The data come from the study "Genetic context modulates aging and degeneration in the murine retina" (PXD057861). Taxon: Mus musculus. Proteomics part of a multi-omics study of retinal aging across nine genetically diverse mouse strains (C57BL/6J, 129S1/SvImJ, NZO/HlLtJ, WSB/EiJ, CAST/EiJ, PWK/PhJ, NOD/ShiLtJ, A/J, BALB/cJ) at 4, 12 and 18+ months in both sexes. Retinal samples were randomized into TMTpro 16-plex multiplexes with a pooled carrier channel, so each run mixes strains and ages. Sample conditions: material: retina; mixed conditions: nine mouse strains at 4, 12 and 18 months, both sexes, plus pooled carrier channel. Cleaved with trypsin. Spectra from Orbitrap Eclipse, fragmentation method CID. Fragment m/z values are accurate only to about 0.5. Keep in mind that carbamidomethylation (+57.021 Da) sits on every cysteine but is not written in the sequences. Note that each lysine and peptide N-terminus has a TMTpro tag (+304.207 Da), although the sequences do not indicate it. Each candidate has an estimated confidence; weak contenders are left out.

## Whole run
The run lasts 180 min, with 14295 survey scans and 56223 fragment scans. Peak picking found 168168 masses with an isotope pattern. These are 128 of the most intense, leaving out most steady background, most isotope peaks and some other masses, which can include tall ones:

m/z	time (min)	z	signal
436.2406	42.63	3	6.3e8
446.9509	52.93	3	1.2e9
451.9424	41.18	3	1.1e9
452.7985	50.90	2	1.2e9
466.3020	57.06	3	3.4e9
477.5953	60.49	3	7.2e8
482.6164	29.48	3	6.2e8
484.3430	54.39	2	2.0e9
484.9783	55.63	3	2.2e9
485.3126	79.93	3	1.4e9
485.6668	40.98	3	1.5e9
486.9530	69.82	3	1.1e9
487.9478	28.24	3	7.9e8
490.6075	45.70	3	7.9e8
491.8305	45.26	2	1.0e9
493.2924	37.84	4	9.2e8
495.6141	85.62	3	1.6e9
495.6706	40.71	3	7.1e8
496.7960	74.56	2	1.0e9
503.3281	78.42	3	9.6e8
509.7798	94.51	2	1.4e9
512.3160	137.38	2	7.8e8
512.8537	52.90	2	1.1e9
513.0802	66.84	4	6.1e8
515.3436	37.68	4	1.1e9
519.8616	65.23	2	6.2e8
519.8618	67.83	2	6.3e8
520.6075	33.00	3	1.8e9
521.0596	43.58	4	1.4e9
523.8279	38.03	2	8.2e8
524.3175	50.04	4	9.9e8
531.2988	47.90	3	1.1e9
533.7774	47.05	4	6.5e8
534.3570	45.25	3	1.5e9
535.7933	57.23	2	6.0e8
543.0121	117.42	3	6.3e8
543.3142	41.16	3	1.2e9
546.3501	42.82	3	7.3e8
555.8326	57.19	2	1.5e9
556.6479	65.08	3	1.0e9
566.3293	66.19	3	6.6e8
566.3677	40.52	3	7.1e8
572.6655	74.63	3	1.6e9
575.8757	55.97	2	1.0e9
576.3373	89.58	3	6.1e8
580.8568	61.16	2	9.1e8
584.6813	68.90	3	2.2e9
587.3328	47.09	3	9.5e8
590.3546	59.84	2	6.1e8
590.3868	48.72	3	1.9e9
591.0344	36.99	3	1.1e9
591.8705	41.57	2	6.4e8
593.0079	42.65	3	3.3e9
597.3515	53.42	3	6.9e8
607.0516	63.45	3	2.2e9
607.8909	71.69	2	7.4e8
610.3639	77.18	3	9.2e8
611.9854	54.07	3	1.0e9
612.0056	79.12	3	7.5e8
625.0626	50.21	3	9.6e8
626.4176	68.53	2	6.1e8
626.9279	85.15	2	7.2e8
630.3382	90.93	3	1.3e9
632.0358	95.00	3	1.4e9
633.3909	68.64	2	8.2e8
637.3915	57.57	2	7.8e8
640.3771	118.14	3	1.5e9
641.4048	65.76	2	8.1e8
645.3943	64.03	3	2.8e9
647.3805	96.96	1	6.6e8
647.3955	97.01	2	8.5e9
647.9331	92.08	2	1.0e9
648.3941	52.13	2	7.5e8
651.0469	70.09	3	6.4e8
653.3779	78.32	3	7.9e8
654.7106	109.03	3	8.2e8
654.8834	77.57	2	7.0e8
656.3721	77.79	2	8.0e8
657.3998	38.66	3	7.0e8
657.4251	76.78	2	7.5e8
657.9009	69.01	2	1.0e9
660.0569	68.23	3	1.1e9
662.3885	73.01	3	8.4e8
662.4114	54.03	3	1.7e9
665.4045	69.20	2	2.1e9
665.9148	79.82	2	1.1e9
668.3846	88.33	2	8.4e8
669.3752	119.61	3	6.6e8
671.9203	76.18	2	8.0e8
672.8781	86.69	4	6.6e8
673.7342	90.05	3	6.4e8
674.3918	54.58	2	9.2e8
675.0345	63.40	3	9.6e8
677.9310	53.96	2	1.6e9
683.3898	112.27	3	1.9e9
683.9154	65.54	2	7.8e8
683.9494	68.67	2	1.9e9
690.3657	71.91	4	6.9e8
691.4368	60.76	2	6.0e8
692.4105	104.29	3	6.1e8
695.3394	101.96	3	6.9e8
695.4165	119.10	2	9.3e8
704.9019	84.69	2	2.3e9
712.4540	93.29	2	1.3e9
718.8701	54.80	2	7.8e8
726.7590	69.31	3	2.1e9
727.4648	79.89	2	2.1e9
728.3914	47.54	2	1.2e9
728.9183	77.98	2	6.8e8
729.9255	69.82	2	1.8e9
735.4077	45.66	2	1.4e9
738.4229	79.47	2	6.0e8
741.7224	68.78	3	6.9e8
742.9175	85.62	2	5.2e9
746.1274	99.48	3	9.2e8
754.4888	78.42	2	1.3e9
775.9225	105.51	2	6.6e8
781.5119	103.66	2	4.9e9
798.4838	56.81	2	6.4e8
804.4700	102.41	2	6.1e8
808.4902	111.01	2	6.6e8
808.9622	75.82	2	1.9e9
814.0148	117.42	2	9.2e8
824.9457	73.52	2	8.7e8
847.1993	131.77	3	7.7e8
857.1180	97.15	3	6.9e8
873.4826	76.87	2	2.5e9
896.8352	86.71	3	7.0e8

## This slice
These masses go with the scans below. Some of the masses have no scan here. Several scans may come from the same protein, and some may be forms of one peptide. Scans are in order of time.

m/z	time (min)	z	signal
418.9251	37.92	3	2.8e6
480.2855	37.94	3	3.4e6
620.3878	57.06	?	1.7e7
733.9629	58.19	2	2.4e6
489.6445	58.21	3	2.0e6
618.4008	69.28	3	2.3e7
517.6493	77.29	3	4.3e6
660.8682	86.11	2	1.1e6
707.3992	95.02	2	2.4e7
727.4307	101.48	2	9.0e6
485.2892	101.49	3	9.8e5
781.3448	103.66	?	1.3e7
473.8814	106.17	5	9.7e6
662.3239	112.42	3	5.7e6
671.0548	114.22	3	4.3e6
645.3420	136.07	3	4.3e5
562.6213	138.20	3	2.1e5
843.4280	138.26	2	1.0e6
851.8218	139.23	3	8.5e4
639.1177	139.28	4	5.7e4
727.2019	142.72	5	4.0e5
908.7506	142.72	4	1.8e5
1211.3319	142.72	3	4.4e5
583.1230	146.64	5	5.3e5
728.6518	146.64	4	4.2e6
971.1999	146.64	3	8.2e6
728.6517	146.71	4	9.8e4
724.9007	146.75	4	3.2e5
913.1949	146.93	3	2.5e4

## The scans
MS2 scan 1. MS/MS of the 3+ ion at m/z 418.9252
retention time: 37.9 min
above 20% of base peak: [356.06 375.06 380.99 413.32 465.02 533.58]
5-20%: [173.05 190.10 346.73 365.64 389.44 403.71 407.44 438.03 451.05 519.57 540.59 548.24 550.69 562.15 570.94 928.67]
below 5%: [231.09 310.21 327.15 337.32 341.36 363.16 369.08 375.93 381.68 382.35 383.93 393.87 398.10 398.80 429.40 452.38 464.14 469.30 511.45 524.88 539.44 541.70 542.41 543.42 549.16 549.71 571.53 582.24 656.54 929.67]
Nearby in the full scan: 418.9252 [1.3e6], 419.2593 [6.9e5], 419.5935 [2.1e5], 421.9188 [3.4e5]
Peak identities: 190.10: y2 | 327.15: y3 | 398.10: y4 | 469.30: y5 | 429.40: b5^2 | 928.67: b6 | 465.02: b6^2 | 533.58: b7^2 | 356.06: b7^3 | 562.15: b8^2 | 375.06: b8^3 | 173.05: y2-17 | 389.44: y8-17^2 | 543.42: b2-17 | 656.54: b3-17 | 413.32: precursor-18^3 | 929.67: b6 iso1
Best match: RVLIAAHGN
How sure: firm
Source protein: Phosphoglycerate mutase 1 (Pgam1, Q9DBJ1) (or a close relative)

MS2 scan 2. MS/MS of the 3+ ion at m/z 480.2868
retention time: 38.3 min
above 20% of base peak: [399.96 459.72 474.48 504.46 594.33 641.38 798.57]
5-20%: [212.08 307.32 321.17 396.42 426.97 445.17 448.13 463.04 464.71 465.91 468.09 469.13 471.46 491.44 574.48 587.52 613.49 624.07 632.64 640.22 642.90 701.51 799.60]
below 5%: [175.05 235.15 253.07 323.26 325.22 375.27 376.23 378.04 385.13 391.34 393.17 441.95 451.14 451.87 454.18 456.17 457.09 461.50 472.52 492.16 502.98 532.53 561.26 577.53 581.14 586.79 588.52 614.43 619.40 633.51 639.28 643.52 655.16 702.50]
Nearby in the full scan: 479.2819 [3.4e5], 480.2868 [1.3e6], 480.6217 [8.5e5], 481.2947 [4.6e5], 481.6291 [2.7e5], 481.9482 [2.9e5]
Peak identities: 375.27: y3 | 587.52: y5 | 701.51: y6 | 798.57: y7 | 399.96: y7^2 | 532.53: y9^2 | 504.46: b2 | 641.38: b3 | 321.17: b3^2 | 426.97: b5^2 | 624.07: b9-18^2 | 613.49: a3 | 588.52: y5 iso1 | 702.50: y6 iso1 | 799.60: y7 iso1
Best match: AQHPNIVTVR
How sure: firm
Source protein: Cyclin-dependent kinase 11B (Cdk11b, P24788)

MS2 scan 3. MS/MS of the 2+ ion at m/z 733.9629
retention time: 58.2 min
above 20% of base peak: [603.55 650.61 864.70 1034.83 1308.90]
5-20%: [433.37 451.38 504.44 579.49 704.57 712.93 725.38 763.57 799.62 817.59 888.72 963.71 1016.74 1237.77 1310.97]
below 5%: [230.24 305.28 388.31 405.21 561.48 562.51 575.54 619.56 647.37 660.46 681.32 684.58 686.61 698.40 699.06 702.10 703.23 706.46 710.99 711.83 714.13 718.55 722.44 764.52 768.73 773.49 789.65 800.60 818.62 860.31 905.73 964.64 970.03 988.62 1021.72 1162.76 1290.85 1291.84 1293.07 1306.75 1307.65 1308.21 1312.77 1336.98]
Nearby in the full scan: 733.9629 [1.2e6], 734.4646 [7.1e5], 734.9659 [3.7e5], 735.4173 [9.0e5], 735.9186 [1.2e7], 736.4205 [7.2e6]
Peak identities: 451.38: y1 | 579.49: y2 | 650.61: y3 | 763.57: y4 | 864.70: y5 | 963.71: y6 | 1034.83: y7 | 433.37: b1 | 504.44: b2 | 603.55: b3 | 704.57: b4 | 817.59: b5 | 888.72: b6 | 1016.74: b7 | 562.51: y2-17 | 686.61: b4-18 | 799.62: b5-18 | 575.54: a3 | 725.38: precursor-18^2 | 764.52: y4 iso1 | 818.62: b5 iso1 | 964.64: y6 iso1
Best match: QAVTLAQK
How sure: firm
Source protein: Succinate--CoA ligase [ADP-forming] subunit beta, mitochondrial (Sucla2, Q9Z2I9)

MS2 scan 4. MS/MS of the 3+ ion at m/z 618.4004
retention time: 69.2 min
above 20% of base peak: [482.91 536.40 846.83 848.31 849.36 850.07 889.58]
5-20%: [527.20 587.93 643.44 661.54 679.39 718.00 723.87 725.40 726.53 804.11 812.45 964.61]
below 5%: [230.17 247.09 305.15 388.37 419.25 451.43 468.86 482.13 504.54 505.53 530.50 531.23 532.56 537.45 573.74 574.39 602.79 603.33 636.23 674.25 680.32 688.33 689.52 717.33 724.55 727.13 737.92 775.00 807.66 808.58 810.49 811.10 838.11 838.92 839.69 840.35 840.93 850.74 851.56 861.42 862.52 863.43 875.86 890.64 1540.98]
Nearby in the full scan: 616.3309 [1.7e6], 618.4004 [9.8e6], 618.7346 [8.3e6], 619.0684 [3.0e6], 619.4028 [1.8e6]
Peak identities: 247.09: y2 | 679.39: y3 | 889.58: y5 | 718.00: y7^2 | 419.25: b1 | 964.61: b3 | 482.91: b3^2 | 587.93: b5^2 | 804.11: b6^2 | 536.40: b6^3 | 680.32: y3 iso1 | 890.64: y5 iso1
Best match: NLKPIKPM
How sure: firm
Source protein: Phosphoglycerate mutase 1 (Pgam1, Q9DBJ1)

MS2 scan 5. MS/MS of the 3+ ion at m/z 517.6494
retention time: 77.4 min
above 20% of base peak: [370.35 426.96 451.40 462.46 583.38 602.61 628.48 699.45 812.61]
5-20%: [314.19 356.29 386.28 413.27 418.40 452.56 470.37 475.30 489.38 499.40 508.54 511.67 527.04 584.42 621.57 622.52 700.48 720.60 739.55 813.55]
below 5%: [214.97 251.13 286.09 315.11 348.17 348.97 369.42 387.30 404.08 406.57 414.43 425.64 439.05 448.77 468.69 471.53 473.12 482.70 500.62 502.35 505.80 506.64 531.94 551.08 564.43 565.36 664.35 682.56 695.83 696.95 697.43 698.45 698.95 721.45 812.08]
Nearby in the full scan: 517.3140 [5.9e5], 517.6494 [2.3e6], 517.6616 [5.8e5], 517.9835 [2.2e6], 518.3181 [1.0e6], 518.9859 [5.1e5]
Peak identities: 386.28: y3 | 499.40: y4 | 628.48: y5 | 699.45: y6 | 812.61: y7 | 475.30: y8^2 | 418.40: b1 | 489.38: b2 | 602.61: b3 | 739.55: b4 | 370.35: b4^2 | 426.96: b5^2 | 462.46: b6^2 | 527.04: b7^2 | 583.38: b8^2 | 387.30: y3 iso1 | 700.48: y6 iso1 | 813.55: y7 iso1
Best match: LALHLAEIPNR
How sure: firm
Source protein: N6-Methyl-AMP deaminase (Mapda, Q80SY6)

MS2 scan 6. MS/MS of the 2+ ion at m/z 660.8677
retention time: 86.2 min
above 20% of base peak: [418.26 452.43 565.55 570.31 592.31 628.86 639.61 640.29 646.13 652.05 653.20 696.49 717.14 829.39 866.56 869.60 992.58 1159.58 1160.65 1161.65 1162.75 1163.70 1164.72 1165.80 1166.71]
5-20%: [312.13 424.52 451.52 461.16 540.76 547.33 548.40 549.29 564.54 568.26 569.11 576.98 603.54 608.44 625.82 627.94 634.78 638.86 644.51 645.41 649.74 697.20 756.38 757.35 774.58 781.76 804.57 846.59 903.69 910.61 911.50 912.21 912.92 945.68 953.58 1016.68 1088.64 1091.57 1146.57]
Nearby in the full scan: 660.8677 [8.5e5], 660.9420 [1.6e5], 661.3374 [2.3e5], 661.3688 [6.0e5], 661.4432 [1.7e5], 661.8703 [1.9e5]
Peak identities: 756.38: y6 | 869.60: y7 | 452.43: b1 | 565.55: b2 | 829.39: b4 | 992.58: b5 | 1146.57: b7 | 547.33: b2-18 | 424.52: a1 | 652.05: precursor-18^2 | 757.35: y6 iso1
Best match: FLTYYPGR
How sure: good
Source protein: Cyclin-dependent kinase 11B (Cdk11b, P24788)

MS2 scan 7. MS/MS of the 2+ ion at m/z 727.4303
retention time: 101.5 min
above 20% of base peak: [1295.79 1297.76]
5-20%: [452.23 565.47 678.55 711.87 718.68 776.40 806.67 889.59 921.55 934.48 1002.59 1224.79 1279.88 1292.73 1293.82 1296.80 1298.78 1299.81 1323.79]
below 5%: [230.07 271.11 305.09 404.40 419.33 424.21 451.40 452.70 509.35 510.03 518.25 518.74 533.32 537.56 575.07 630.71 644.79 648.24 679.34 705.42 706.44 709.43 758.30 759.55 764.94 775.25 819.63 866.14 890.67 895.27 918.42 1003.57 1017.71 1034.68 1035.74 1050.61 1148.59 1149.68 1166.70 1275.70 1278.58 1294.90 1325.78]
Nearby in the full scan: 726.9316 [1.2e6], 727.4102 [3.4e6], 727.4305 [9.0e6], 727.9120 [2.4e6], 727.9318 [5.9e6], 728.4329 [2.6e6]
Peak identities: 419.33: y3 | 648.24: y5 | 776.40: y6 | 889.59: y7 | 1002.59: y8 | 452.23: b1 | 565.47: b2 | 678.55: b3 | 806.67: b4 | 934.48: b5 | 1035.74: b6 | 1166.70: b7 | 1279.88: b8 | 1017.71: b6-18 | 1148.59: b7-18 | 424.21: a1 | 718.68: precursor-18^2 | 890.67: y7 iso1 | 1003.57: y8 iso1
Best match: FLLQQTMLR
How sure: firm
Source protein: Lactoylglutathione lyase (Glo1, Q9CPU0)

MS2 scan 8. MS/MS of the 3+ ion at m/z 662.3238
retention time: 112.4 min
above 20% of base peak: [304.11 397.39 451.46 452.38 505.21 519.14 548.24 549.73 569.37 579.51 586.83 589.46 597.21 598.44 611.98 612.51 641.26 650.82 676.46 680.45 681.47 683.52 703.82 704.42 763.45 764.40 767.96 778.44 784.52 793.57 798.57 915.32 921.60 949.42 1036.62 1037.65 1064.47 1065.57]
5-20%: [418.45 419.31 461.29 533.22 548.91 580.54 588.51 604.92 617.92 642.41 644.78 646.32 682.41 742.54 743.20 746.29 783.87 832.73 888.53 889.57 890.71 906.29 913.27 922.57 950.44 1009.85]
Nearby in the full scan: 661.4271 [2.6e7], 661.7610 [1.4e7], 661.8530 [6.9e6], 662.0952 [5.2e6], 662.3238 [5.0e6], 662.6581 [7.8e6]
Peak identities: 304.11: y2 | 548.24: y4 | 676.46: y5 | 763.45: y6 | 949.42: y7 | 1064.47: y8 | 597.21: y9^2 | 418.45: b1 | 680.45: b3 | 793.57: b4 | 921.60: b5 | 1036.62: b6 | 519.14: b6^2 | 611.98: b7^2 | 906.29: b12^2 | 681.47: b3 iso1 | 764.40: y6 iso1 | 922.57: b5 iso1 | 1037.65: b6 iso1 | 1065.57: y8 iso1
Best match: IFDLQDWSQEDER
How sure: firm
Source protein: Succinate--CoA ligase [ADP-forming] subunit beta, mitochondrial (Sucla2, Q9Z2I9)

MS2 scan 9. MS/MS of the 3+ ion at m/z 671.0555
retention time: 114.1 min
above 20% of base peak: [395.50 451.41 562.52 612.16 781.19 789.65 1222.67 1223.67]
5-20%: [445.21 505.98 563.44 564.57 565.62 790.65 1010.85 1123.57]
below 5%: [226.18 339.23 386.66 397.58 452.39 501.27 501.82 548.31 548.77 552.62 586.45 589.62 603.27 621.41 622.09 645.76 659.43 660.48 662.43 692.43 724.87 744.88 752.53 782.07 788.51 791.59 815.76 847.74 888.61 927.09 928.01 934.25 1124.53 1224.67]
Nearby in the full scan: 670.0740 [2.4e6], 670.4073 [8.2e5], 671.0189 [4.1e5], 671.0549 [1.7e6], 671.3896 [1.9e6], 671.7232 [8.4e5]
Peak identities: 451.41: y1 | 226.18: y1^2 | 564.57: y2 | 789.65: y4 | 395.50: y4^2 | 888.61: y5 | 445.21: y5^2 | 752.53: b3 | 1010.85: b5 | 505.98: b5^2 | 1123.57: b6 | 562.52: b6^2 | 1222.67: b7 | 612.16: b7^2 | 724.87: b9^2 | 781.19: b10^2 | 565.62: y2 iso1 | 790.65: y4 iso1 | 1223.67: b7 iso1
Best match: FWNEEIVPQIK
How sure: firm
Source protein: Phosphoglycerate mutase 1 (Pgam1, Q9DBJ1)

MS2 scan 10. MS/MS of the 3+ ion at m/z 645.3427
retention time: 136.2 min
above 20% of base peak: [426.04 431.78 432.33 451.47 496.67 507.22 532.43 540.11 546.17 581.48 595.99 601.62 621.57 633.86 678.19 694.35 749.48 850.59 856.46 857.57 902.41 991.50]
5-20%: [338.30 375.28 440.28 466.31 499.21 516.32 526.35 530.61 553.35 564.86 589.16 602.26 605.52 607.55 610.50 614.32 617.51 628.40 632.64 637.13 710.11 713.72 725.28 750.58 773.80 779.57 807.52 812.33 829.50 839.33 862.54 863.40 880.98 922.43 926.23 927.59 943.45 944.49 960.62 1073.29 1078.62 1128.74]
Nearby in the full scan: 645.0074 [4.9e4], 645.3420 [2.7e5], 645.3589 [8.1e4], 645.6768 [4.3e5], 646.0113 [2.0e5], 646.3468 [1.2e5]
Peak identities: 856.46: y7 | 943.45: y8 | 749.48: b4 | 862.54: b5 | 991.50: b6 | 1078.62: b7 | 540.11: b7^2 | 773.80: b11^2 | 902.41: b13^2 | 499.21: y4-18 | 750.58: b4 iso1 | 863.40: b5 iso1 | 944.49: y8 iso1
Best match: LMEALESPLEEQQI
How sure: good
Source protein: Chromosome alignment-maintaining phosphoprotein 1 (Champ1, Q8K327)

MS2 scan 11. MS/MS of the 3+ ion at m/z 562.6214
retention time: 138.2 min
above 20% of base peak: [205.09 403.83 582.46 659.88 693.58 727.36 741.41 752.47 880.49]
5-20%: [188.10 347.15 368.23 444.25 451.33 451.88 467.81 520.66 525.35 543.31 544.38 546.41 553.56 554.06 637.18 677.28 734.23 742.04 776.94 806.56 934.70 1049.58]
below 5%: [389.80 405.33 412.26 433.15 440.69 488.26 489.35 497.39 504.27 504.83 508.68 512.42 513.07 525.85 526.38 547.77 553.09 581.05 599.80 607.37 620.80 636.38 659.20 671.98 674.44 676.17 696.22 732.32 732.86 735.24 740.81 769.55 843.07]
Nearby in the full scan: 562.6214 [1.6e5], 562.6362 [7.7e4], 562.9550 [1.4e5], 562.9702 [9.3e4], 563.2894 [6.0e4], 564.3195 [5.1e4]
Peak identities: 205.09: y1 | 368.23: y2 | 637.18: y5 | 752.47: y6 | 880.49: y7 | 546.41: b3 | 693.58: b4 | 806.56: b5 | 403.83: b5^2 | 934.70: b6 | 467.81: b6^2 | 1049.58: b7 | 525.35: b7^2 | 659.88: b10^2 | 741.41: b11^2
Best match: GLAFIQDPDGYW
How sure: firm
Source protein: Lactoylglutathione lyase (Glo1, Q9CPU0)

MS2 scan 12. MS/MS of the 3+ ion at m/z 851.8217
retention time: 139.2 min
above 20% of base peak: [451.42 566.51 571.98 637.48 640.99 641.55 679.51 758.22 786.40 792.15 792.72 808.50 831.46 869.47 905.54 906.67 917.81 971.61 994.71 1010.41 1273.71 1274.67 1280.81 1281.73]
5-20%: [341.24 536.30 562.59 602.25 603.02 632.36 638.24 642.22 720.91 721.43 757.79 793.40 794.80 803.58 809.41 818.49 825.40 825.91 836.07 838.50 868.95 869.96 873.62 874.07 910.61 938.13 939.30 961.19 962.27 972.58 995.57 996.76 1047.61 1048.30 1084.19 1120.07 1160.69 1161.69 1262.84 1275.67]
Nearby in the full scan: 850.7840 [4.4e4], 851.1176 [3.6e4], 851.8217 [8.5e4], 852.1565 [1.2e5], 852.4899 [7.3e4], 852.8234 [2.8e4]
Peak identities: 451.42: y1 | 566.51: y2 | 679.51: y3 | 808.50: y4 | 971.61: y5 | 1280.81: y8 | 640.99: y8^2 | 905.54: b5 | 1160.69: b8 | 1273.71: b9 | 637.48: b9^2 | 792.15: b12^2 | 873.62: b13^2 | 938.13: b14^2 | 994.71: b15^2 | 1262.84: y8-18 | 571.98: b8-18^2 | 809.41: y4 iso1 | 906.67: b5 iso1 | 972.58: y5 iso1 | 1281.73: y8 iso1
Best match: MELNLPTGIPIVYELDK
How sure: firm
Source protein: Phosphoglycerate mutase 1 (Pgam1, Q9DBJ1)

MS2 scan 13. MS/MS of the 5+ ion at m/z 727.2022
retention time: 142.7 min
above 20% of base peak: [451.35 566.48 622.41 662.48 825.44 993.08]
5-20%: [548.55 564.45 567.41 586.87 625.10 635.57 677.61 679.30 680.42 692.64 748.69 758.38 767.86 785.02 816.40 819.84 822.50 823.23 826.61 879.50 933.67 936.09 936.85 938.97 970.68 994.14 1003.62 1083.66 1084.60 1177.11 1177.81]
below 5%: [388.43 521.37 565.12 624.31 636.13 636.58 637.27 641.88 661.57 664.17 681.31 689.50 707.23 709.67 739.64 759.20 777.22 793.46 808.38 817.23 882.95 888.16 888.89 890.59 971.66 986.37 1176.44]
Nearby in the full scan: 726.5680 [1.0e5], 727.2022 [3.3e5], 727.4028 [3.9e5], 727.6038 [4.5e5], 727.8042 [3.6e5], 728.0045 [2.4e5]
Relative to scan 12, this peptide measures about 1078.53 Da heavier. Shared peaks include scan 12's y1, y2, y3 and y4.
Peak identities: 451.35: y1 | 566.48: y2 | 679.30: y3 | 808.38: y4 | 825.44: y12^2 | 938.97: y14^2 | 692.64: b10^2 | 758.38: b11^2 | 822.50: b12^2 | 936.09: b14^2 | 662.48: y3-17 | 567.41: y2 iso1 | 680.42: y3 iso1
Best match: HLEGLSEEAIMELNLPTGIPIVYELDK
How sure: firm
Source protein: Phosphoglycerate mutase 1 (Pgam1, Q9DBJ1)

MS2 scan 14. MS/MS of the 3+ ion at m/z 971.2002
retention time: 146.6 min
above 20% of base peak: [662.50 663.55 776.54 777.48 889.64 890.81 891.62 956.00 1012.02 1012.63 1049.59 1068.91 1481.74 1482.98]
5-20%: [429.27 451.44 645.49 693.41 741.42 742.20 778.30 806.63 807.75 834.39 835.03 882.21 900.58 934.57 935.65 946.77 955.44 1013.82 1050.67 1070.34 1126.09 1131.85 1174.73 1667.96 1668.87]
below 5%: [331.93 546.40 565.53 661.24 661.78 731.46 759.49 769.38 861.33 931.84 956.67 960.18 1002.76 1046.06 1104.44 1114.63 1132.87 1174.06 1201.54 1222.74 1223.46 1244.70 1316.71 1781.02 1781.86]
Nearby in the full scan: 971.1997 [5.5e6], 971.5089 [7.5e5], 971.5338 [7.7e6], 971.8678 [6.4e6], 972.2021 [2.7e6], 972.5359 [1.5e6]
Against scan 11, the neutral mass is about 1225.74 Da heavier. Recurring here: scan 11's b3, b4, b5, b6, b7 and b11^2.
Peak identities: 451.44: y1 | 565.53: y2 | 662.50: y3 | 331.93: y3^2 | 776.54: y4 | 889.64: y5 | 1002.76: y6 | 1131.85: y7 | 546.40: b3 | 693.41: b4 | 806.63: b5 | 934.57: b6 | 1049.59: b7 | 1481.74: b11 | 741.42: b11^2 | 1667.96: b12 | 834.39: b12^2 | 1781.02: b13 | 890.81: b13^2 | 955.44: b14^2 | 1012.02: b15^2 | 1068.91: b16^2 | 1126.09: b17^2 | 645.49: y3-17 | 759.49: y4-17 | 1114.63: y7-17 | 882.21: b13-18^2 | 946.77: b14-18^2 | 663.55: y3 iso1 | 777.48: y4 iso1 | 807.75: b5 iso1 | 935.65: b6 iso1 | 1050.67: b7 iso1 | 1132.87: y7 iso1 | 1668.87: b12 iso1 | 1781.86: b13 iso1
Best match: GLAFIQDPDGYWIEILNPNK
How sure: firm
Source protein: Lactoylglutathione lyase (Glo1, Q9CPU0)

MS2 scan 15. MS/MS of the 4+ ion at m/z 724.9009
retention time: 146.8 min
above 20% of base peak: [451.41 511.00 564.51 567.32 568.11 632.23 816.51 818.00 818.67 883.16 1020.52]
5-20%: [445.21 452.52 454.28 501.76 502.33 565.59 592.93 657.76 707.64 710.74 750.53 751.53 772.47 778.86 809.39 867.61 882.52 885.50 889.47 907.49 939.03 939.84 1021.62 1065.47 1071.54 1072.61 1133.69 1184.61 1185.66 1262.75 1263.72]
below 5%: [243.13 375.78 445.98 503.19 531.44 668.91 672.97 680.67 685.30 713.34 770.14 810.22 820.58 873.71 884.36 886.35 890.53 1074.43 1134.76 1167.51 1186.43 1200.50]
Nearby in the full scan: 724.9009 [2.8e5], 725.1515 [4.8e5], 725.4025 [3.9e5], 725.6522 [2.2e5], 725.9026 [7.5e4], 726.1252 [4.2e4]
Peak identities: 451.41: y1 | 564.51: y2 | 750.53: y3 | 375.78: y3^2 | 818.00: y11^2 | 882.52: y12^2 | 939.03: y13^2 | 531.44: b2 | 820.58: b4 | 907.49: b5 | 1020.52: b6 | 511.00: b6^2 | 1133.69: b7 | 567.32: b7^2 | 1262.75: b8 | 680.67: b9^2 | 889.47: b5-18 | 452.52: y1 iso1 | 565.59: y2 iso1 | 751.53: y3 iso1 | 890.53: b5-18 iso1 | 1021.62: b6 iso1 | 1134.76: b7 iso1 | 1263.72: b8 iso1
Best match: LLCESLLEPGCQLESLWIK
How sure: firm
Source protein: Ribonuclease inhibitor (Rnh1, Q91VI7)

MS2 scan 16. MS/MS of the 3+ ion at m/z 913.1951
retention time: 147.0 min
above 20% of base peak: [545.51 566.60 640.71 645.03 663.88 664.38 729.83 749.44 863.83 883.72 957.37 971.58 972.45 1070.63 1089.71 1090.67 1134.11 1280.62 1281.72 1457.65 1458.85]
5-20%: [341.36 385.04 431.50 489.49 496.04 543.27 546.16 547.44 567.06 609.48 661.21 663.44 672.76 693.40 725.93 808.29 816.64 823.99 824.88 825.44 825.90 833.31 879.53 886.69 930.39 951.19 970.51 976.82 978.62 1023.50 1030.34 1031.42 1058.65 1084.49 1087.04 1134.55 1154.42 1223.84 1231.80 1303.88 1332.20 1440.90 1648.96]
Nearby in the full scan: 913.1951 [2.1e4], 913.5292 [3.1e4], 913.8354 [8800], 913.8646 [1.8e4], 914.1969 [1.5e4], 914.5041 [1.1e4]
Against scan 12, the neutral mass is about 184.12 Da heavier. The peaks in common include scan 12's y2, y4, y5, y8 and y8^2. Shifted by that mass, divided by the ion's charge: scan 12's b5 to 1089.71 (b7 here), b9^2 to 729.83 (b11^2 here), b14^2 to 1030.34 (b16^2 here), b15^2 to 1087.04 (b17^2 here).
Peak identities: 566.60: y2 | 808.29: y4 | 971.58: y5 | 1070.63: y6 | 1280.62: y8 | 640.71: y8^2 | 725.93: y10^2 | 1648.96: y12 | 824.88: y12^2 | 489.49: b2 | 749.44: b4 | 1089.71: b7 | 545.51: b7^2 | 729.83: b11^2 | 1030.34: b16^2 | 1087.04: b17^2 | 663.88: b10-18^2 | 972.45: y5 iso1 | 1281.72: y8 iso1
Best match: AIMELNLPTGIPIVYELDK
How sure: firm
Source protein: Phosphoglycerate mutase 1 (Pgam1, Q9DBJ1)

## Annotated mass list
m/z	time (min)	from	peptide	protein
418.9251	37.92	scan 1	RVLIAAHGN	Pgam1 (or a close relative)
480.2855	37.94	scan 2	AQHPNIVTVR	Cdk11b
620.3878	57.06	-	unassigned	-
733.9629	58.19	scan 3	QAVTLAQK	Sucla2
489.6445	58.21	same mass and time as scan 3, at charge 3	QAVTLAQK	Sucla2
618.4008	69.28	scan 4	NLKPIKPM	Pgam1
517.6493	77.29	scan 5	LALHLAEIPNR	Mapda
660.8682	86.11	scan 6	FLTYYPGR	Cdk11b
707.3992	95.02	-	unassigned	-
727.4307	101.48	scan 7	FLLQQTMLR	Glo1
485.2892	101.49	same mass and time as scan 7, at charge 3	FLLQQTMLR	Glo1
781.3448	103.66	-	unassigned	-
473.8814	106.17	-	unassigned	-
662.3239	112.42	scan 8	IFDLQDWSQEDER	Sucla2
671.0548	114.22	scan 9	FWNEEIVPQIK	Pgam1
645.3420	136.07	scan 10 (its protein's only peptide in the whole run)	LMEALESPLEEQQI	Champ1 (rests on one peptide)
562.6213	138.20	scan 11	GLAFIQDPDGYW	Glo1
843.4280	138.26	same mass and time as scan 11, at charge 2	GLAFIQDPDGYW	Glo1
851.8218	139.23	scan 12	MELNLPTGIPIVYELDK	Pgam1
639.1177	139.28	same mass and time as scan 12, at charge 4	MELNLPTGIPIVYELDK	Pgam1
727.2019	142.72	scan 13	HLEGLSEEAIMELNLPTGIPIVYELDK	Pgam1
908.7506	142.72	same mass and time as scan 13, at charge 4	HLEGLSEEAIMELNLPTGIPIVYELDK	Pgam1
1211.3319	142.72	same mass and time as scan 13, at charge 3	HLEGLSEEAIMELNLPTGIPIVYELDK	Pgam1
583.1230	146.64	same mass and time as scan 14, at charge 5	GLAFIQDPDGYWIEILNPNK	Glo1
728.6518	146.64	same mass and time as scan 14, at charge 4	GLAFIQDPDGYWIEILNPNK	Glo1
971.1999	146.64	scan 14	GLAFIQDPDGYWIEILNPNK	Glo1
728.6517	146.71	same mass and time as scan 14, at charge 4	GLAFIQDPDGYWIEILNPNK	Glo1
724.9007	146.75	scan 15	LLCESLLEPGCQLESLWIK	Rnh1
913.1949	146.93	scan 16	AIMELNLPTGIPIVYELDK	Pgam1

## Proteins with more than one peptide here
- Scans 1, 4, 9, 12, 13 and 16: 6 peptides of Phosphoglycerate mutase 1 (Pgam1, Q9DBJ1). These scans cover residues 166-176, 180-188 and 196-230 of its 254 residues. 1 of the peptides could also come from a close relative.
- Scans 2 and 6: 2 peptides of Cyclin-dependent kinase 11B (Cdk11b, P24788). These scans cover residues 481-490 and 692-699 of its 784 residues.
- Scans 3 and 8: 2 peptides of Succinate--CoA ligase [ADP-forming] subunit beta, mitochondrial (Sucla2, Q9Z2I9). These scans cover residues 218-225 and 288-300 of its 463 residues.
- Scans 7, 11 and 14: 3 peptides of Lactoylglutathione lyase (Glo1, Q9CPU0). These scans cover residues 30-38 and 160-179 of its 184 residues.